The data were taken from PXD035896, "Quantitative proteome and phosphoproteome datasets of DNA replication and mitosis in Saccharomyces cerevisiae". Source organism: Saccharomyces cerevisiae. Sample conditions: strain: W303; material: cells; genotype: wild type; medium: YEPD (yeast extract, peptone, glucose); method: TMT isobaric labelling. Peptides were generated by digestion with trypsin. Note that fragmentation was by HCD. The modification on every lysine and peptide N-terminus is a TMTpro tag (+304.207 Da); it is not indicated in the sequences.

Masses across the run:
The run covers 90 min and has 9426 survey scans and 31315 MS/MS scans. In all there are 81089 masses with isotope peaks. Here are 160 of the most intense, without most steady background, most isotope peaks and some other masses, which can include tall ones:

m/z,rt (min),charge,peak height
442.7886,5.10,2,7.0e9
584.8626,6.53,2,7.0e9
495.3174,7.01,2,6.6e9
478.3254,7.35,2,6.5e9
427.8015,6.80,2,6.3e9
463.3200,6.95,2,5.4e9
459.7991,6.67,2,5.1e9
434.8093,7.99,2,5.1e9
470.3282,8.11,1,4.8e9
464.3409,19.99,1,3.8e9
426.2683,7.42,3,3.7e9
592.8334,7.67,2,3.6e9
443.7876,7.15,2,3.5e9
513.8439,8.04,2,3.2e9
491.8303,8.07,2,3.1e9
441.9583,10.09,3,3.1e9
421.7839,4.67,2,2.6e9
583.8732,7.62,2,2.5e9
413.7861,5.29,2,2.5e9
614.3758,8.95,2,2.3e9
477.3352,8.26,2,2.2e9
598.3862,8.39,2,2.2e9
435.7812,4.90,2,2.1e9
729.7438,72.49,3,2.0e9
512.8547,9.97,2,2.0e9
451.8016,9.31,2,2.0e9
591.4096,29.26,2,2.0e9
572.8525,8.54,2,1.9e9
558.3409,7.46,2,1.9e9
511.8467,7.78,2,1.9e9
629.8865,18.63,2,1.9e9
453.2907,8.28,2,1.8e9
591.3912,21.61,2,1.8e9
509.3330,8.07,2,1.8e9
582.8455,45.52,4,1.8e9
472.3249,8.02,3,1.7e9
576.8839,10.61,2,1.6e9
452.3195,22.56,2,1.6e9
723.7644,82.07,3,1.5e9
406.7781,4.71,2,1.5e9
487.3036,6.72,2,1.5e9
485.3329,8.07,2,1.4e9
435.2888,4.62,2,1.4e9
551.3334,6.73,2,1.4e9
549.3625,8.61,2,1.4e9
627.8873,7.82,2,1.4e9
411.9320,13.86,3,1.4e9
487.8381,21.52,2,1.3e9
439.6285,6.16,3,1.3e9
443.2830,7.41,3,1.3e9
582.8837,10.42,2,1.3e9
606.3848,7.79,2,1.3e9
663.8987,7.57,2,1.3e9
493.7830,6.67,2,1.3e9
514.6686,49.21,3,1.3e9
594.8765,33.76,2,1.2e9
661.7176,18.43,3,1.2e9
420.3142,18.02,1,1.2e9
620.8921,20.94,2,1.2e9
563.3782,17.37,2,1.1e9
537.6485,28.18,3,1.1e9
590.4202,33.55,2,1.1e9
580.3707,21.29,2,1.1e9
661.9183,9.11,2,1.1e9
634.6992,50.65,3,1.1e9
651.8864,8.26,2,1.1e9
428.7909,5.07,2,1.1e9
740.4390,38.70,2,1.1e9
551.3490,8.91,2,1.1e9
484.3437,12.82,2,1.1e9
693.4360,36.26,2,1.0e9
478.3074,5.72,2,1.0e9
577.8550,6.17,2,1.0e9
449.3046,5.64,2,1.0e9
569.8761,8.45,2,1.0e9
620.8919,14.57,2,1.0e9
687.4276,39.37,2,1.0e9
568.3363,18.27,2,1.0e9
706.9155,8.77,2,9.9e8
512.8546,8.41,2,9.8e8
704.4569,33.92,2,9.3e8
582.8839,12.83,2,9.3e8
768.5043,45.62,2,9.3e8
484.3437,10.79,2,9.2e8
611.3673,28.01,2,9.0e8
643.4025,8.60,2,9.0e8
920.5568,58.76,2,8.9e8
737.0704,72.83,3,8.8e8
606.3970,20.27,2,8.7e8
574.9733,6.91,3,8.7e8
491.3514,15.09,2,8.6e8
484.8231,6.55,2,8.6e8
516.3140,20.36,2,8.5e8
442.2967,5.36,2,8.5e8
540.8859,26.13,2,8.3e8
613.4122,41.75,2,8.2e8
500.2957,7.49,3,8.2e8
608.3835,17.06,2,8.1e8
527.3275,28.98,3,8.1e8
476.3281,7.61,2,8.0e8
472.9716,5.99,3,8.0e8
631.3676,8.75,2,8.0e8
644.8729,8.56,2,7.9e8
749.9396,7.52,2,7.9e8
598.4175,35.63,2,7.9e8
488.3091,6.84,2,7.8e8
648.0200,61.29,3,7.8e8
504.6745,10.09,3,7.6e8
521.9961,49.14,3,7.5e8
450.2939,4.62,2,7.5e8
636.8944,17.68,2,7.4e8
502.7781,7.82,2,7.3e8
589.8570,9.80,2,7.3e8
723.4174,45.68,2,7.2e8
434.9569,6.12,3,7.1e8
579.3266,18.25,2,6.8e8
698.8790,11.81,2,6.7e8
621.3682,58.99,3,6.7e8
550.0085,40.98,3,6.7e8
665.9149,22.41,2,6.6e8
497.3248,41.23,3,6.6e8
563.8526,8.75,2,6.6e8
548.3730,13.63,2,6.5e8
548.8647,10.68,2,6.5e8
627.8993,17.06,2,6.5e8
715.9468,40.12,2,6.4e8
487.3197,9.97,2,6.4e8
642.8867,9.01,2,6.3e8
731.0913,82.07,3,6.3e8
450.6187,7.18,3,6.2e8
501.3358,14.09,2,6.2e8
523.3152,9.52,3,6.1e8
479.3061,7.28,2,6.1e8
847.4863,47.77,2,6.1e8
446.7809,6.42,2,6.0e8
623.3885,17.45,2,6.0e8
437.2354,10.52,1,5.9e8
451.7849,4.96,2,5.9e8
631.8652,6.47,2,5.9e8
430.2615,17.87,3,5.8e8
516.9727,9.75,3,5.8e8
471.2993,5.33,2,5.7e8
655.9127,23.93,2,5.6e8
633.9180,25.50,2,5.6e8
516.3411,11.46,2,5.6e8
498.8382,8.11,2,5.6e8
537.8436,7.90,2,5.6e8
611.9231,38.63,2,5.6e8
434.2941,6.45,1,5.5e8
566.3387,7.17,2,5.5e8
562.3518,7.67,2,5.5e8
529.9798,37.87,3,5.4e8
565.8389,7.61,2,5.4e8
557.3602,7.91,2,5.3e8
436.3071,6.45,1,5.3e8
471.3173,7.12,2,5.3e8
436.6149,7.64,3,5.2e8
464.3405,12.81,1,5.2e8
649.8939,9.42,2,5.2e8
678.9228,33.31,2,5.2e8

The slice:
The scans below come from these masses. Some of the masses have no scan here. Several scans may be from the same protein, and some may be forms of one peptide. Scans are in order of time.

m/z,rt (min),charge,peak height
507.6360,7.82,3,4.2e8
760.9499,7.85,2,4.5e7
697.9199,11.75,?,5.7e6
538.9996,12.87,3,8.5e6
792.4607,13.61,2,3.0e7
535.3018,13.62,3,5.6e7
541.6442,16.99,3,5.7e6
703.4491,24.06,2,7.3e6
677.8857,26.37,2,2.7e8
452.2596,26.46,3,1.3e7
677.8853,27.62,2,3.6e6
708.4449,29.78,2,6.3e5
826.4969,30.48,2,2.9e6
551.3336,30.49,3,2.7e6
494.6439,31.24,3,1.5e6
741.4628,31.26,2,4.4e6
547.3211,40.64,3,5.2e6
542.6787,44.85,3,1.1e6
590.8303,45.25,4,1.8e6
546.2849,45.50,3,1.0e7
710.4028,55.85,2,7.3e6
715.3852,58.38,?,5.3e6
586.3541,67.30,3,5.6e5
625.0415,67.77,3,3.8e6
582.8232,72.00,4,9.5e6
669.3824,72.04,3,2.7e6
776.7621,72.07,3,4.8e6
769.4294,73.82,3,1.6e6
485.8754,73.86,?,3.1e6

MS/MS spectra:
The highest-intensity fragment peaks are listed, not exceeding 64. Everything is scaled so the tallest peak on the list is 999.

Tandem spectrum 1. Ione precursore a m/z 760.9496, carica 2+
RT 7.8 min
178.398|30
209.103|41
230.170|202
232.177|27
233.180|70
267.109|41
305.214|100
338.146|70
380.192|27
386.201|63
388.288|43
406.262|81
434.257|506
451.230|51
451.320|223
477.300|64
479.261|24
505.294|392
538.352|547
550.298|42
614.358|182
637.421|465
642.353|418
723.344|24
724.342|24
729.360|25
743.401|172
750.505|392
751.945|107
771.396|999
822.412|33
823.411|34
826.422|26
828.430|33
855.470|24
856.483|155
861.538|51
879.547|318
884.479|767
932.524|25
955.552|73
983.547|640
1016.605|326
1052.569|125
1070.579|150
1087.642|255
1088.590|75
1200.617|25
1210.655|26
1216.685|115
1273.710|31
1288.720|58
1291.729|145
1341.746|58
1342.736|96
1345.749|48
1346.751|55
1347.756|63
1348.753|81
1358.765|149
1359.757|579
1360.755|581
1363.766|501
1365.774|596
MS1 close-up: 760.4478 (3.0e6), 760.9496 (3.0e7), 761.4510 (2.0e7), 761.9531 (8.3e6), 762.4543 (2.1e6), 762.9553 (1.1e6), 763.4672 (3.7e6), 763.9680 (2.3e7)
ID: EAHEIVSK, probability 99%
Fragment matches:
771.396: b_4
884.479: b_5
983.547: b_6
538.352: y_2
434.257: b_1
637.421: y_3
642.353: b_3
505.294: b_2
750.505: y_4
1016.605: y_6
879.547: y_5
1087.642: y_7
451.320: y_1
614.358: a_3
743.401: a_4
856.483: a_5
1070.579: b_7
1052.569: b_7-H2O
751.945: precursor-H2O^2
305.214: tag ion
406.262: a_1
955.552: a_6
338.146: int(AHE)
477.300: a_2
386.201: b_4^2
451.230: int(AHEI)
861.538: y_5-H2O
267.109: int(HE)
209.103: int(AH)
380.192: int(HEI)
479.261: int(HEIV)

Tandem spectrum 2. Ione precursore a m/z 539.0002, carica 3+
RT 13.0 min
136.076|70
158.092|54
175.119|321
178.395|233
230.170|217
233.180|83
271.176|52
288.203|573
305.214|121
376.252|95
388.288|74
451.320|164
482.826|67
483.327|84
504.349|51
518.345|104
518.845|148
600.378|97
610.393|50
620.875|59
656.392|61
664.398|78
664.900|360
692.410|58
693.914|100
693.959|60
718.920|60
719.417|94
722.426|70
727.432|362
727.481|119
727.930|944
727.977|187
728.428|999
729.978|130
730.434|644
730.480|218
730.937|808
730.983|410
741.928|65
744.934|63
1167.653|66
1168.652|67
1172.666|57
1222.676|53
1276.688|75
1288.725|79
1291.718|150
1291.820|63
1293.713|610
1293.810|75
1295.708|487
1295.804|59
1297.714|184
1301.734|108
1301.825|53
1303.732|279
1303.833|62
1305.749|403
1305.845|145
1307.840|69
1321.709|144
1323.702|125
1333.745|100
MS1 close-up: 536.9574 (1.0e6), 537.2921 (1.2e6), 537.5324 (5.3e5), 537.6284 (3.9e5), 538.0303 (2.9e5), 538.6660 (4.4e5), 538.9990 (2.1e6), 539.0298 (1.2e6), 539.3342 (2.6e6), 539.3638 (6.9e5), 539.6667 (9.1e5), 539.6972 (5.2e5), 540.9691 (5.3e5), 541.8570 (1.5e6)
ID: AGVKAYELR, probability 90%
Fragment matches:
288.203: y_2
175.119: y_1
305.214: tag ion
518.345: b_5^2
376.252: b_1
664.398: b_7^2
136.076: immonium Y
482.826: b_4^2
158.092: y_1-NH3
271.176: y_2-NH3
504.349: a_3

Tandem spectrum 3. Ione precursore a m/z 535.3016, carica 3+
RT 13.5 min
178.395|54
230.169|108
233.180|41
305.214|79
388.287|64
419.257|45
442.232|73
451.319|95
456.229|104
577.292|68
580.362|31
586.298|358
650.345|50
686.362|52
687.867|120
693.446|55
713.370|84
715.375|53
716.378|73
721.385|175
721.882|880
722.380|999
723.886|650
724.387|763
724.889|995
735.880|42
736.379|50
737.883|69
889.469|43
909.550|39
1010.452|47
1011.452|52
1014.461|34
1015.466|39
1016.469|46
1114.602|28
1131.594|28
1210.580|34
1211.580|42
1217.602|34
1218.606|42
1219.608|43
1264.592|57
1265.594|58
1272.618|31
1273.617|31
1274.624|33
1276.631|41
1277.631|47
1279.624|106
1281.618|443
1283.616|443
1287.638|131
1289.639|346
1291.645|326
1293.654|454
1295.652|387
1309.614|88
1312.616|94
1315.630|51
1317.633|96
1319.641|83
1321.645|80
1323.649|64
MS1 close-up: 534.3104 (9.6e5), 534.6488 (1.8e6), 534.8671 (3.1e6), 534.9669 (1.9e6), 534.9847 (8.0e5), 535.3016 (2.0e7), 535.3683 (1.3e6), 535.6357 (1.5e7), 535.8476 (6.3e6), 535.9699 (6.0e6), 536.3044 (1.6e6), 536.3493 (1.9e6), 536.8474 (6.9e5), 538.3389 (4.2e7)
ID: NAGGVGELEK, carrying a sodium ion in place of a proton (+21.982 Da) at an undetermined site, probability 30%
Fragment matches:
451.319: y_1
305.214: tag ion
693.446: y_3
419.257: b_1
580.362: y_2
1114.602: y_8

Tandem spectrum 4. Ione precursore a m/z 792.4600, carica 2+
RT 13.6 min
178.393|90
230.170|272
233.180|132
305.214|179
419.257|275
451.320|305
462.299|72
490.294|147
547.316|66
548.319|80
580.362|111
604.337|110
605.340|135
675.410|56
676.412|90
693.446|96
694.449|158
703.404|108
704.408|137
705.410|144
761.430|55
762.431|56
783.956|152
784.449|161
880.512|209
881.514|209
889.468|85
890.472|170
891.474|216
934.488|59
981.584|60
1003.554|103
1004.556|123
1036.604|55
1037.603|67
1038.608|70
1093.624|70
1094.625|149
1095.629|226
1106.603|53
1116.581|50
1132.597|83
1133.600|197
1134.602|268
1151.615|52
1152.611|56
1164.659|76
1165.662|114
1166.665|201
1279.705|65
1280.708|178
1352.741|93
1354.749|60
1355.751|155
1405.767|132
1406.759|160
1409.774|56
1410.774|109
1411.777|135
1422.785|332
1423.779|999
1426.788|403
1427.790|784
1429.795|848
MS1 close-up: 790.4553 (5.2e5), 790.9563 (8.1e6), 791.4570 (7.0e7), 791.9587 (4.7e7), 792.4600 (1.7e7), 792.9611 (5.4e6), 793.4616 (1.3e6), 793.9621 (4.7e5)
ID: NAGGVGELEK selected as M+2, probability 90%
Fragment matches:
451.320: y_1
419.257: b_1
891.474: b_7 M+2
305.214: tag ion
890.472: b_7 M+1
694.449: y_3 M+1
490.294: b_2
705.410: b_5 M+2
704.408: b_5 M+1
605.340: b_4 M+1
580.362: y_2
604.337: b_4
703.404: b_5
693.446: y_3
676.412: a_5 M+1
889.468: b_7
548.319: b_3 M+1
462.299: a_2
547.316: b_3
675.410: a_5

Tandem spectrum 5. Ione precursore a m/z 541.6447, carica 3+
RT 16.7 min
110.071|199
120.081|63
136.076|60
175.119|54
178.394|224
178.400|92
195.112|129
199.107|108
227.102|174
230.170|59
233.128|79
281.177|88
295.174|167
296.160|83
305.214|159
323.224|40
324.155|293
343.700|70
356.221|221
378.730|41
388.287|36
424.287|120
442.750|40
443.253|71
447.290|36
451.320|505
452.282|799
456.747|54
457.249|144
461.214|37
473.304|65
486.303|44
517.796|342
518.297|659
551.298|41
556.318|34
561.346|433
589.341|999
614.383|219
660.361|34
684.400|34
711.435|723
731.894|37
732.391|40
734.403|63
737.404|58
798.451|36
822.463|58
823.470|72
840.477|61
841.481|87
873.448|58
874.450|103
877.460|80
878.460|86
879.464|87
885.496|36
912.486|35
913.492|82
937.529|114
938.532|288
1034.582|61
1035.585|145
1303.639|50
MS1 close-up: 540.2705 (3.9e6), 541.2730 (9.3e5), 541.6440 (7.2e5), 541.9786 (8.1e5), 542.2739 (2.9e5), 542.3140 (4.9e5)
ID: FHPPEPYK, probability 99%
Fragment matches:
589.341: b_2
452.282: b_1
711.435: y_3
451.320: y_1
561.346: a_2
517.796: y_6^2
324.155: int(PPE)
356.221: y_3^2
614.383: y_2
110.071: immonium H
227.102: int(PE)
295.174: b_2^2
305.214: tag ion
195.112: int(PP)
424.287: a_1
937.529: y_5
199.107: int(PE-CO)
343.700: b_3^2
120.081: immonium F
840.477: y_4
1034.582: y_6
136.076: immonium Y
822.463: y_4-H2O
456.747: b_5^2
461.214: int(HPPE)
912.486: b_5

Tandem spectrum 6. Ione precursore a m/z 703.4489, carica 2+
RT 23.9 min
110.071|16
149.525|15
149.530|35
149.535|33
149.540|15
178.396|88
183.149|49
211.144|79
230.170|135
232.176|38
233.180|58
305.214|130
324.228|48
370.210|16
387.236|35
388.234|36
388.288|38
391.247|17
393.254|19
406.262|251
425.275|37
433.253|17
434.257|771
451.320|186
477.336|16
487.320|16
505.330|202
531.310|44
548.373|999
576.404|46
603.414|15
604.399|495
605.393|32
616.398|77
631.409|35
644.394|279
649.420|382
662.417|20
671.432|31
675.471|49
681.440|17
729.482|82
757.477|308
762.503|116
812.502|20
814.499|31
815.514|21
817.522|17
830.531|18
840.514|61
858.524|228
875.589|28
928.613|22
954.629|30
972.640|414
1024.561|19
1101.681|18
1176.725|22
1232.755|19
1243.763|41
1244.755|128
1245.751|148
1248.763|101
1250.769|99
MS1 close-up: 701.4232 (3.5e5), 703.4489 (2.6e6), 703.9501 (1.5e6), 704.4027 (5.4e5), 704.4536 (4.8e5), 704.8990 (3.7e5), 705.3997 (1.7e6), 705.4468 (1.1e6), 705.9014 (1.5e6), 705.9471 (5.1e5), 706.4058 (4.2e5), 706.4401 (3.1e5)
ID: EPLITPK, probability 99%
Fragment matches:
548.373: y_2
434.257: b_1
972.640: y_6
649.420: y_3
757.477: b_4
644.394: b_3
406.262: a_1
858.524: b_5
451.320: y_1
305.214: tag ion
762.503: y_4
729.482: a_4
211.144: int(PL)
616.398: a_3
840.514: b_5-H2O
183.149: int(PL-CO)
324.228: int(PLI)
531.310: b_2
425.275: int(PLIT)
631.409: y_3-H2O
954.629: y_6-H2O
875.589: y_5
830.531: a_5

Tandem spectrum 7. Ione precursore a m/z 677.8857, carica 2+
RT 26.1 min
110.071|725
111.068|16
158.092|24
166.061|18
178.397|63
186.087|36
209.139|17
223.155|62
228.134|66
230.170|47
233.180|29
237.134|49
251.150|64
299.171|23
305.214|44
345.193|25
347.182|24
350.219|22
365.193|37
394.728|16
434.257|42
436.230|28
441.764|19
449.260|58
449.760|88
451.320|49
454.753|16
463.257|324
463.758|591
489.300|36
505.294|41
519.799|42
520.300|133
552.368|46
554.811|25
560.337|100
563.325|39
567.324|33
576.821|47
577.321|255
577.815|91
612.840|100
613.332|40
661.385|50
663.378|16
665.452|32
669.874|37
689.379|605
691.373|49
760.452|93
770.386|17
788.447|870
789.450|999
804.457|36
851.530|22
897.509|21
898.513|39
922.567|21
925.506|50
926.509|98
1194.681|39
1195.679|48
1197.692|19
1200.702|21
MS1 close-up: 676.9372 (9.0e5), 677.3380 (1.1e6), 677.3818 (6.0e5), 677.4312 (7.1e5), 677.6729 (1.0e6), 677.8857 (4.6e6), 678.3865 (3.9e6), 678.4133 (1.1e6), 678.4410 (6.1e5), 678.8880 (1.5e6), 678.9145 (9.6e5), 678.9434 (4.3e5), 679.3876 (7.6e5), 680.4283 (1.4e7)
ID: PSAEVHINAL, probability 99%
Fragment matches:
788.447: b_5
110.071: immonium H
689.379: b_4
463.257: b_6^2
560.337: b_3
760.452: a_5
228.134: int(IN)
251.150: int(HI)
223.155: int(HI-CO)
661.385: a_4
925.506: b_6
237.134: int(VH)
576.821: b_8^2
305.214: tag ion
519.799: b_7^2
365.193: int(HIN)
489.300: b_2
186.087: int(NA)
567.324: y_5
436.230: int(HINA)
158.092: int(NA-CO)
299.171: y_3-H2O
350.219: int(VHI)
897.509: a_6
209.139: int(VH-CO)

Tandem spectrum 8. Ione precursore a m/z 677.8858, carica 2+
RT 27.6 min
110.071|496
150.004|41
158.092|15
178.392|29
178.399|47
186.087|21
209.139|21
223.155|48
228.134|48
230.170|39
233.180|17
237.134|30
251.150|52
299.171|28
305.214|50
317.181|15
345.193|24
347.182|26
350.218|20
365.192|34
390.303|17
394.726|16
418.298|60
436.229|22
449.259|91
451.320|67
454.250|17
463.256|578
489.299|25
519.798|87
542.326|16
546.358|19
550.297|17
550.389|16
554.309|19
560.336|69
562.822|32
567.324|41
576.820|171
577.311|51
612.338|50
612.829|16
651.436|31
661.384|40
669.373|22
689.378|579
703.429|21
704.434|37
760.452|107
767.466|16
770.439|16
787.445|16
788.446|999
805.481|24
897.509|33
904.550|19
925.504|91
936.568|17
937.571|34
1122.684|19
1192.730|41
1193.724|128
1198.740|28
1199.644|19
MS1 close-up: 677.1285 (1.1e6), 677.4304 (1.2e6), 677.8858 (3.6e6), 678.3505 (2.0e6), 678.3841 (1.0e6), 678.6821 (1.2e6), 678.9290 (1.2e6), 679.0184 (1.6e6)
Same precursor as scan 7, but 2 min later. The peaks in common include scan 7's b_3, b_4, b_5, b_6, b_6^2, b_7^2, b_8^2 and y_5.
ID: PSAEVHINAL, probability 99%
Fragment matches:
788.446: b_5
689.378: b_4
463.256: b_6^2
110.071: immonium H
576.820: b_8^2
760.452: a_5
925.504: b_6
519.798: b_7^2
560.336: b_3
251.150: int(HI)
612.338: b_9^2
305.214: tag ion
228.134: int(IN)
223.155: int(HI-CO)
567.324: y_5
661.384: a_4
365.192: int(HIN)
897.509: a_6
237.134: int(VH)
299.171: y_3-H2O
489.299: b_2
669.373: precursor-NH3^2
436.229: int(HINA)
209.139: int(VH-CO)
186.087: int(NA)
350.218: int(VHI)
454.250: b_6-H2O^2
550.297: y_5-NH3
770.439: b_5-H2O
542.326: b_3-H2O
317.181: y_3
158.092: int(NA-CO)

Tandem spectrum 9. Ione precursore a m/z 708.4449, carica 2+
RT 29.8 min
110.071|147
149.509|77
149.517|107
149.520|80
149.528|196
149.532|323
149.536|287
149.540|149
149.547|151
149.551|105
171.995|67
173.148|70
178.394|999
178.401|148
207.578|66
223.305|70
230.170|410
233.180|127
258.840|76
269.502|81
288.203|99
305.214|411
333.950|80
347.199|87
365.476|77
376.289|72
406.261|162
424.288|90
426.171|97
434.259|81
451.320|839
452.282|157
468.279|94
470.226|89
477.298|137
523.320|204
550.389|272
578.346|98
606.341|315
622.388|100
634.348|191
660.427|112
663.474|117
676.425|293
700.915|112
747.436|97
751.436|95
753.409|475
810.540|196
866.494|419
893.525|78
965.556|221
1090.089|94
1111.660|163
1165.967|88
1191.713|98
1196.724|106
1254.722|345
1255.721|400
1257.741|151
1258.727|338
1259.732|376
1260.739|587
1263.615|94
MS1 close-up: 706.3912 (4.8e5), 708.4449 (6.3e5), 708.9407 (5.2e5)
ID: TAEFIVK, probability 90%
Fragment matches:
451.320: y_1
753.409: b_4
866.494: b_5
305.214: tag ion
606.341: b_3
550.389: y_2
965.556: b_6
810.540: y_4
406.261: b_1
477.298: b_2
663.474: y_3
578.346: a_3

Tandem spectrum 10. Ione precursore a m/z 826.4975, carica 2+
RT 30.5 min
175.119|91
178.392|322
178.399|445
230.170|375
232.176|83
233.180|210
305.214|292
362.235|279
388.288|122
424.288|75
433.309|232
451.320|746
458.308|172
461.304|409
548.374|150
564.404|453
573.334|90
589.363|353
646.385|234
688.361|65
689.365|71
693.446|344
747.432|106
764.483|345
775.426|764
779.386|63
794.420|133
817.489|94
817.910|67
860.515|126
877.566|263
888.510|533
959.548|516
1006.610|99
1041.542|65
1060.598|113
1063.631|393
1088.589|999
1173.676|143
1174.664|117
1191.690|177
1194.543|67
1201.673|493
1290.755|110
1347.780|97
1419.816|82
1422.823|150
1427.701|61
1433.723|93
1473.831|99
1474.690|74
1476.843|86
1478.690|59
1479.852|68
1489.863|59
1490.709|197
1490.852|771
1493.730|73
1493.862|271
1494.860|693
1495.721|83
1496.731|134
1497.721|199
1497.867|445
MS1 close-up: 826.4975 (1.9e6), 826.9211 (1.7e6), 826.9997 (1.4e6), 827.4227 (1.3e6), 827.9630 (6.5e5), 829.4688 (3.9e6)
ID: GVQGELAEIK, probability 99%
Fragment matches:
1088.589: b_8
775.426: b_5
451.320: y_1
888.510: b_6
959.548: b_7
1201.673: b_9
564.404: y_2
461.304: b_2
1063.631: y_7
589.363: b_3
764.483: y_4
693.446: y_3
305.214: tag ion
362.235: b_1
877.566: y_5
646.385: b_4
433.309: a_2
1191.690: y_8
1173.676: y_8-H2O
860.515: a_6
1174.664: y_8-NH3
1060.598: a_8
1290.755: y_9
747.432: a_5
1006.610: y_6
817.489: precursor-H2O^2

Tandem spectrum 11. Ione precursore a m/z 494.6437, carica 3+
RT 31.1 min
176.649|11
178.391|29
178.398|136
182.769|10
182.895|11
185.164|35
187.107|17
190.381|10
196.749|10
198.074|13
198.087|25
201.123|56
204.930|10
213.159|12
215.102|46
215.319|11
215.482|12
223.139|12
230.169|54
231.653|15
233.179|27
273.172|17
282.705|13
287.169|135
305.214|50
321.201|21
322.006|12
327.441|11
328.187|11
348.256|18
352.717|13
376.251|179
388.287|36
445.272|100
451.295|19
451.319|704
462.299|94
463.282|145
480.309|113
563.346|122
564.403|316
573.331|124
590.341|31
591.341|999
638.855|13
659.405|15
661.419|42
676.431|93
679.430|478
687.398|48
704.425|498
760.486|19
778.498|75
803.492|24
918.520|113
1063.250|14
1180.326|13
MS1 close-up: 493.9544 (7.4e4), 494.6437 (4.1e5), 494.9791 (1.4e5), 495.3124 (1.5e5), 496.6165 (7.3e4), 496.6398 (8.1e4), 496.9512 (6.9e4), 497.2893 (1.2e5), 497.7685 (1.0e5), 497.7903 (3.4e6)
ID: ASQLVDLK, probability 99%
Fragment matches:
591.341: b_3
451.319: y_1
704.425: b_4
679.430: y_3
564.403: y_2
376.251: b_1
463.282: b_2
573.331: b_3-H2O
563.346: a_3
918.520: b_6
445.272: b_2-H2O
676.431: a_4
778.498: y_4
305.214: tag ion
687.398: b_4-NH3
215.102: int(VD)
661.419: y_3-H2O
185.164: int(LV-CO)
803.492: b_5
760.486: y_4-H2O
348.256: a_1
187.107: int(VD-CO)
282.705: y_2^2
213.159: int(LV)
328.187: int(LVD)

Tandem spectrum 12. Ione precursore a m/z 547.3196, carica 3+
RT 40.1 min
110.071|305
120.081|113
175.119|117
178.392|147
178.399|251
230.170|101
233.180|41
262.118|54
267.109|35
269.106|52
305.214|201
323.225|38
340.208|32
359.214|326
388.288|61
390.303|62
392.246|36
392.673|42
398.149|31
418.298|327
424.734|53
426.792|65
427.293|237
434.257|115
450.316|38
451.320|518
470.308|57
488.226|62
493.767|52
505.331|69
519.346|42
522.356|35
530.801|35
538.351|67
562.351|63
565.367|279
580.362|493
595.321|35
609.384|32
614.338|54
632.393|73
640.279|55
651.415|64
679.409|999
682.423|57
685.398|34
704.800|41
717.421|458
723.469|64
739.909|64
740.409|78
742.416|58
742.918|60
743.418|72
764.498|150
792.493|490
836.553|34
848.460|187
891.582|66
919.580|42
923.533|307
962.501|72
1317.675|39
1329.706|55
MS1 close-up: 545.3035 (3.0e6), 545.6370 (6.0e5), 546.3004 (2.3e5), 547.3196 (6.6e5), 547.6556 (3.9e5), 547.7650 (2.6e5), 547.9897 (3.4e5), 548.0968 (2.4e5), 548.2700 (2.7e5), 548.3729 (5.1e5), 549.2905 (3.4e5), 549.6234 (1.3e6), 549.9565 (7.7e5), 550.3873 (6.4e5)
ID: LFNIMHEK, probability 99%
Fragment matches:
679.409: b_3
451.320: y_1
580.362: y_2
792.493: b_4
717.421: y_3
418.298: b_1
359.214: y_3^2
923.533: b_5
110.071: immonium H
565.367: b_2
305.214: tag ion
848.460: y_4
764.498: a_4
120.081: immonium F
651.415: a_3
562.351: y_2-H2O
390.303: a_1
262.118: int(FN)
424.734: y_4^2
269.106: int(MH)
267.109: int(HE)
530.801: b_6^2
595.321: b_7^2
398.149: int(MHE)

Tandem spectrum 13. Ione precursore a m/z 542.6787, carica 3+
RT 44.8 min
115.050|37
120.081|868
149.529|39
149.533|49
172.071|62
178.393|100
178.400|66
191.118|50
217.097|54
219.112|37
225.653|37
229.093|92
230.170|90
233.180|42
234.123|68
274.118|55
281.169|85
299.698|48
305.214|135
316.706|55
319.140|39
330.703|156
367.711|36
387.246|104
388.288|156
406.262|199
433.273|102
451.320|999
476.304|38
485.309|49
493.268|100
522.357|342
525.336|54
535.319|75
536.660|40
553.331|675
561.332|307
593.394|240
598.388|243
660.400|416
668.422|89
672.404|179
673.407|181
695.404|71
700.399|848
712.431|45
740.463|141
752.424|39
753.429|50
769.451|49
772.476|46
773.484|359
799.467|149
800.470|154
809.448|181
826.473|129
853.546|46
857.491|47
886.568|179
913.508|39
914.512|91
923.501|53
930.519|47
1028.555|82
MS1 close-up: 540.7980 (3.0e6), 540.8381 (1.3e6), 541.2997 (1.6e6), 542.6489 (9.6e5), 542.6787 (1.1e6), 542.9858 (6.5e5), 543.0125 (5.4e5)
ID: QQVLLFAAK, probability 99%
Fragment matches:
451.320: y_1
120.081: immonium F
660.400: b_3
773.484: b_4
522.357: y_2
561.332: b_2
593.394: y_3
886.568: b_5
740.463: y_4
305.214: tag ion
433.273: b_1
191.118: int(FA-CO)
853.546: y_5
219.112: int(FA)

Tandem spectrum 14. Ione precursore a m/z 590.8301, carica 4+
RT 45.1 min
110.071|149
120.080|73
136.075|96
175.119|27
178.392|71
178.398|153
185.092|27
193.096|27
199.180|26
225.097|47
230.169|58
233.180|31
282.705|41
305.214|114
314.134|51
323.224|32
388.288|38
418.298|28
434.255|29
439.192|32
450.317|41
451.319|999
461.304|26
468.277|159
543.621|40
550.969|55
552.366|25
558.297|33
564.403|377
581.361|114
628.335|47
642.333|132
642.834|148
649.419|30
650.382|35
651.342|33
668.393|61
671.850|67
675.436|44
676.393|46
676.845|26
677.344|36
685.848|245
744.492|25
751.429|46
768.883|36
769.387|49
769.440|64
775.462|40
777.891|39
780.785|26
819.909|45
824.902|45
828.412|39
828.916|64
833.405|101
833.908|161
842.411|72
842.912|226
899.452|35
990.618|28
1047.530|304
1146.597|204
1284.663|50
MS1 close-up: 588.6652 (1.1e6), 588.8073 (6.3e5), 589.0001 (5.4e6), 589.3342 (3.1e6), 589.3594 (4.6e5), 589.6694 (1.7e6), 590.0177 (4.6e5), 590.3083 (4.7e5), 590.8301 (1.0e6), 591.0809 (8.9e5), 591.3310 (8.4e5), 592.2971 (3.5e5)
ID: YLSTYDVHSPSELLK, probability 99%
Fragment matches:
451.319: y_1
564.403: y_2
1047.530: b_6
685.848: b_9^2
1146.597: b_7
833.908: b_12-H2O^2 M+1
468.277: b_1
110.071: immonium H
642.834: b_8^2 M+1
642.333: b_8^2
581.361: b_2
305.214: tag ion
833.405: b_12-H2O^2
136.075: immonium Y
842.411: b_12^2
769.440: b_4
668.393: b_3
314.134: int(PSE)
769.387: b_11-H2O^2 M+1
225.097: int(HS)
751.429: b_4-H2O
282.705: y_2^2
777.891: b_11^2
677.344: b_9-H2O^2 M+1
768.883: b_11-H2O^2
650.382: b_3-H2O
439.192: int(DVHS)
990.618: y_6
185.092: int(SP)
676.845: b_9-H2O^2

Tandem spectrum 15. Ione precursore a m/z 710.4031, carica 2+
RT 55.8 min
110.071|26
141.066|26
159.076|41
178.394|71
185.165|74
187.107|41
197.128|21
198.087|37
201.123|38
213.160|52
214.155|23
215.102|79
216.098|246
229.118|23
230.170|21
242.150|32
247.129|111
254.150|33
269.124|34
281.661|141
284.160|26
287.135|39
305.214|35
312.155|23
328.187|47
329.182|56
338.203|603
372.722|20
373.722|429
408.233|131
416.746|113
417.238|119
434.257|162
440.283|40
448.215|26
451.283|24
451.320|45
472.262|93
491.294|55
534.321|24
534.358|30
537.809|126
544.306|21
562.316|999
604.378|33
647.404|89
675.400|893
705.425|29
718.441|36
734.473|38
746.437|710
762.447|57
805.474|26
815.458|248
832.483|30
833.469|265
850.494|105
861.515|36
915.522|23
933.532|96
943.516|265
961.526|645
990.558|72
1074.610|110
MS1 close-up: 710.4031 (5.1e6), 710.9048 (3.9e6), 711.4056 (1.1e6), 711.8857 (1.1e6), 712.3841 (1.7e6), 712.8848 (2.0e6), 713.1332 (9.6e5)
ID: EQLASQLVDL, probability 99%
Fragment matches:
562.316: b_2
675.400: b_3
746.437: b_4
961.526: b_6
833.469: b_5
943.516: b_6-H2O
815.458: b_5-H2O
216.098: int(SQ)
434.257: b_1
247.129: y_2
1074.610: b_7
933.532: a_6
647.404: a_3
215.102: int(VD)
185.165: int(LV-CO)
329.182: int(SQL)
213.160: int(LV)
328.187: y_3-H2O
159.076: int(AS)
187.107: int(VD-CO)
287.135: int(ASQ)
198.087: int(SQ-H2O)
718.441: a_4
305.214: tag ion
269.124: int(ASQ-H2O)
242.150: int(QL)
805.474: a_5
141.066: int(AS-H2O)
534.321: a_2
214.155: int(QL-CO)
229.118: y_2-H2O
544.306: b_2-H2O

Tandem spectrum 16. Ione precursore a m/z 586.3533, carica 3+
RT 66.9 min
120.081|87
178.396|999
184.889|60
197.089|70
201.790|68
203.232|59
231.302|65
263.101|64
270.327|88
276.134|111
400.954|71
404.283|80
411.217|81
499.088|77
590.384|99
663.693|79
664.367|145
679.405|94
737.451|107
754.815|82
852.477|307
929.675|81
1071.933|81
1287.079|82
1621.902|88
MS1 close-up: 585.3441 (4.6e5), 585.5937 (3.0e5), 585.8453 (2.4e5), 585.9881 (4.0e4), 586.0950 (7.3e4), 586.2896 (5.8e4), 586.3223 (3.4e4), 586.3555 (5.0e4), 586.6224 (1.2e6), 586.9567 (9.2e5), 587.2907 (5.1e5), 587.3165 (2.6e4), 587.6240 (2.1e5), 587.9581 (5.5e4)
ID: VSVFDLINNK, probability 99%
Fragment matches:
852.477: b_5
737.451: b_4
590.384: b_3
679.405: y_3
120.081: immonium F
404.283: b_1

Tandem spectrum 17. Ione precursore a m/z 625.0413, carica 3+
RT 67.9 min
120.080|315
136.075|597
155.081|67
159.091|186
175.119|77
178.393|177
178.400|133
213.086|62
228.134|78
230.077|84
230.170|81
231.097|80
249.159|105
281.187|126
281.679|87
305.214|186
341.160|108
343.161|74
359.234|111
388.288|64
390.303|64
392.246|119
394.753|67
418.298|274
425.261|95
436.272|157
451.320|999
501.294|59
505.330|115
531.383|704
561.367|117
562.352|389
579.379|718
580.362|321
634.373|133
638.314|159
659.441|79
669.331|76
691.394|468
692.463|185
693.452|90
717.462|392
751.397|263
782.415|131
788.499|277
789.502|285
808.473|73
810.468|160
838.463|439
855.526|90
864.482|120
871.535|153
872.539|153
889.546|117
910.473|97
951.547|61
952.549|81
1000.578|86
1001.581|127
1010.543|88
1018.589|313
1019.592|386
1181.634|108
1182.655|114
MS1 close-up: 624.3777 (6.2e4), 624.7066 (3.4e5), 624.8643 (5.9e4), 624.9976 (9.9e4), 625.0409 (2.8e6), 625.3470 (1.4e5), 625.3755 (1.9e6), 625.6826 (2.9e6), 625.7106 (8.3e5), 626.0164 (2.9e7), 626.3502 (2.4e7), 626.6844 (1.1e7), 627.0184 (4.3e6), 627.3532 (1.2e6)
ID: LLWATEYIQK, probability 99%
Fragment matches:
451.320: y_1
579.379: y_2
531.383: b_2
136.075: immonium Y
717.462: b_3
562.352: y_2-NH3
1019.592: b_6 M+1
1018.589: b_6
788.499: b_4
418.298: b_1
305.214: tag ion
159.091: immonium W
692.463: y_3
872.539: b_5-H2O M+1
871.535: b_5-H2O
561.367: y_2-H2O
889.546: b_5
855.526: y_4
281.679: y_2-NH3^2
1000.578: b_6-H2O
231.097: int(TE)
390.303: a_1
213.086: int(TE-H2O)

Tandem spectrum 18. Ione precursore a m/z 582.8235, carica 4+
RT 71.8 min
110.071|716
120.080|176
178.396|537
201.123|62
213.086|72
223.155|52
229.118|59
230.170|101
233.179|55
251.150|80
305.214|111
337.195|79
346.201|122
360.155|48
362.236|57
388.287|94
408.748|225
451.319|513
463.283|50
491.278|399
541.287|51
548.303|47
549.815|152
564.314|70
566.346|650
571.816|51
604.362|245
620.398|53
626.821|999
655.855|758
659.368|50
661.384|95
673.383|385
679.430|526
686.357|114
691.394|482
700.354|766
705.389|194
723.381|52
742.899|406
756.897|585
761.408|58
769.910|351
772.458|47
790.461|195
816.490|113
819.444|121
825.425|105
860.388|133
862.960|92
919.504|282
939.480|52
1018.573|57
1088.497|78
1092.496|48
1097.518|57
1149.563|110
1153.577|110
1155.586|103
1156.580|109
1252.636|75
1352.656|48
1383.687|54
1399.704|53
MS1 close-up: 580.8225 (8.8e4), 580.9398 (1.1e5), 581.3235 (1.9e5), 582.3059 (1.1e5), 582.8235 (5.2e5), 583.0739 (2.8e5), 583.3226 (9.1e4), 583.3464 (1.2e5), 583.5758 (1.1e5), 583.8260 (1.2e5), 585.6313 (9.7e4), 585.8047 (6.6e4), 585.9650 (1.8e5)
ID: GELSVEVPDFLHLDK + a sodium ion in place of a proton (+21.982 Da) (site open), probability 90%
Fragment matches:
655.855: y_8^2
110.071: immonium H
566.346: y_2
679.430: y_3
451.319: y_1
691.394: b_4
491.278: b_2
673.383: b_4-H2O
769.910: y_10^2
919.504: b_6
604.362: b_3
408.748: y_4^2
790.461: b_5
705.389: y_9^2
120.080: immonium F
819.444: y_11^2
816.490: y_4
305.214: tag ion
825.425: b_12^2
862.960: y_12^2
251.150: int(LH)
1252.636: b_9
201.123: int(LS)
229.118: int(VE)
362.236: b_1
1018.573: b_7
1399.704: b_10
939.480: b_14^2
223.155: int(LH-CO)
463.283: a_2
772.458: b_5-H2O

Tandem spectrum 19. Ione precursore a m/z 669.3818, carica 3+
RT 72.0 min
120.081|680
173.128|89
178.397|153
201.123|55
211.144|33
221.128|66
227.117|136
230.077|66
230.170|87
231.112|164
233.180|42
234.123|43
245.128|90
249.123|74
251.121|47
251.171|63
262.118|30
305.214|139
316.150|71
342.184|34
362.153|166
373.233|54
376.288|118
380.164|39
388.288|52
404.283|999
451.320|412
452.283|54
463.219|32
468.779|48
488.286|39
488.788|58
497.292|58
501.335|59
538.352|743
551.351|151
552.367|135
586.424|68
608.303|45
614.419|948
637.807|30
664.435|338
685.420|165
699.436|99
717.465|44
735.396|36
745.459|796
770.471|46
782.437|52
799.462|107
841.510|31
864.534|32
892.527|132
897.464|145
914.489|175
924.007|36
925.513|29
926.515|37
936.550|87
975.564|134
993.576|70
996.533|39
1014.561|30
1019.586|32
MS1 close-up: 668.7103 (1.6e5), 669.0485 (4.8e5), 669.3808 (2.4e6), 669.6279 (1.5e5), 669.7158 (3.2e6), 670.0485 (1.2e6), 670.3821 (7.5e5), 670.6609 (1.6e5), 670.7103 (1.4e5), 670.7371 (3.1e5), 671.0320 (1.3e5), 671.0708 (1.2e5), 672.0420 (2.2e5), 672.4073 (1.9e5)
ID: VPIMFTVDNFSK, probability 99%
Fragment matches:
404.283: b_1
614.419: b_3
745.459: b_4
538.352: y_2
120.081: immonium F
451.320: y_1
914.489: y_5
362.153: int(MFT-H2O)
685.420: y_3
231.112: int(FT-H2O)
897.464: y_5-NH3
305.214: tag ion
975.564: b_6-H2O
892.527: b_5
376.288: a_1
799.462: y_4
173.128: int(TV-CO)
249.123: int(FT)
316.150: int(TVD)
993.576: b_6
586.424: a_3
221.128: int(FT-CO)
230.077: int(DN)
501.335: b_2
201.123: int(TV)
782.437: y_4-NH3
717.465: a_4
234.123: int(NF-CO)
996.533: y_6-NH3
380.164: int(MFT)
342.184: int(PIM)
211.144: int(PI)
864.534: a_5
463.219: int(FTVD)
262.118: int(NF)

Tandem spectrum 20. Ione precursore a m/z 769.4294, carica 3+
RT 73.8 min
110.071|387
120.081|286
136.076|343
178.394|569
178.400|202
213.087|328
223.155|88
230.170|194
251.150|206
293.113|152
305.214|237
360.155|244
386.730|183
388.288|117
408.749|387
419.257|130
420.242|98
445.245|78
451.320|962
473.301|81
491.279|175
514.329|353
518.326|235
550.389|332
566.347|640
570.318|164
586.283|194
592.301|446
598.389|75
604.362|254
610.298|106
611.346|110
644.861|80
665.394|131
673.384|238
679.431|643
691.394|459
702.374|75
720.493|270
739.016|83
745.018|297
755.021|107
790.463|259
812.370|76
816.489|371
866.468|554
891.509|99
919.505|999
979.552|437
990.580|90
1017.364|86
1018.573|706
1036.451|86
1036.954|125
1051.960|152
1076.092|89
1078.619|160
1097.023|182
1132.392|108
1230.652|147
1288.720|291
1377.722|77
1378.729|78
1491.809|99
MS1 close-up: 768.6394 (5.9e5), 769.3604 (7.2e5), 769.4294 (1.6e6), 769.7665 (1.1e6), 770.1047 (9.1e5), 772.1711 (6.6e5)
Against scan 18, the neutral mass is about 22.00 Da lighter. Recurring here: that scan's b_5, b_6, b_7, y_1, y_2, y_3, y_4 and y_4^2. Moved by the same mass, divided by the ion's charge: that scan's b_9 to 1230.652, b_10 to 1377.722, y_8^2 to 644.861.
ID: GELSVEVPDFLHLDK, probability 90%
Fragment matches:
919.505: b_6
451.320: y_1
1018.573: b_7
679.431: y_3
566.347: y_2
691.394: b_4
110.071: immonium H
408.749: y_4^2
816.489: y_4
213.087: int(PD)
1288.720: y_8
120.081: immonium F
790.463: b_5
604.362: b_3
360.155: int(PDF)
673.384: b_4-H2O
305.214: tag ion
251.150: int(LH)
491.279: b_2
1230.652: b_9
610.298: int(PDFLH)
891.509: a_6
990.580: a_7
223.155: int(LH-CO)
644.861: y_8^2
1378.729: b_10 M+1
1377.722: b_10

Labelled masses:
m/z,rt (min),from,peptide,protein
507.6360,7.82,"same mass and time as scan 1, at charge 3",EAHEIVSK,VMA10
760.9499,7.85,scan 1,EAHEIVSK,VMA10
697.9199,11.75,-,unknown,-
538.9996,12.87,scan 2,AGVKAYELR,RPL35A
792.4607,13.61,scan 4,NAGGVGELEK selected as M+2,VMA10
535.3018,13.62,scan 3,NAGGVGELEK with a sodium ion in place of a proton (+21.982 Da) (unlocalised) (only a guess),"VMA10, if the peptide is right"
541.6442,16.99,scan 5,FHPPEPYK,MRPL6
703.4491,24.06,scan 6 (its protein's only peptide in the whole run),EPLITPK,ISA2 (rests on one peptide)
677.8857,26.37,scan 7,PSAEVHINAL,VMA10
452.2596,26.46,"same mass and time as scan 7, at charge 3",PSAEVHINAL,VMA10
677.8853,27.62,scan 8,PSAEVHINAL,VMA10
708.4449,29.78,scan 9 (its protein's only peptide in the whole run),TAEFIVK,MRPL17 (rests on one peptide)
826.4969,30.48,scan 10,GVQGELAEIK,VMA10
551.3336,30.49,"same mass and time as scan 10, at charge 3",GVQGELAEIK,VMA10
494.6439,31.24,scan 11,ASQLVDLK,RPL35A
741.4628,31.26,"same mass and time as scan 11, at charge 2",ASQLVDLK,RPL35A
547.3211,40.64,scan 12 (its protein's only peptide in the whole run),LFNIMHEK,URA3 (rests on one peptide)
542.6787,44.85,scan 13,QQVLLFAAK,MRPL6
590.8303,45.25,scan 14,YLSTYDVHSPSELLK,TFA2
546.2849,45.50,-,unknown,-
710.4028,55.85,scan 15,EQLASQLVDL,RPL35A
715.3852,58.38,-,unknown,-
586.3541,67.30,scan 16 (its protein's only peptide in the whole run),VSVFDLINNK,PWP2 (rests on one peptide)
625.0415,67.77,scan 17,LLWATEYIQK,TFA2
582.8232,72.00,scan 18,"GELSVEVPDFLHLDK, carrying a sodium ion in place of a proton (+21.982 Da) at an undetermined site",MRPL6
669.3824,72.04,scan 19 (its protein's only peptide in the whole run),VPIMFTVDNFSK,RSM23 (rests on one peptide)
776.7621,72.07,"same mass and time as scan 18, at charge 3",GELSVEVPDFLHLDK with a sodium ion in place of a proton (+21.982 Da) (unlocalised),MRPL6
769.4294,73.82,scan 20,GELSVEVPDFLHLDK,MRPL6
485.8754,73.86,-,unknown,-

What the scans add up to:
- Scans 1, 4, 7, 8 and 10: 4 peptides of V-type proton ATPase subunit G (VMA10, P48836). These scans cover residues 16-23, 61-70, 75-84 and 105-114 of its 114 residues. Scan 3 may belong here too.
- Scans 2, 11 and 15: 3 peptides of Large ribosomal subunit protein uL29A (RPL35A, P0CX84). These scans cover residues 2-10 and 15-25 of its 120 residues.
- Scans 5, 13, 18 and 20: 3 peptides of Large ribosomal subunit protein uL6m (MRPL6, P32904). These scans cover residues 63-77, 176-184 and 188-195 of its 214 residues.
- Scans 14 and 17: 2 peptides of Transcription initiation factor IIE subunit beta (TFA2, P36145). These scans cover residues 128-137 and 180-194 of its 328 residues.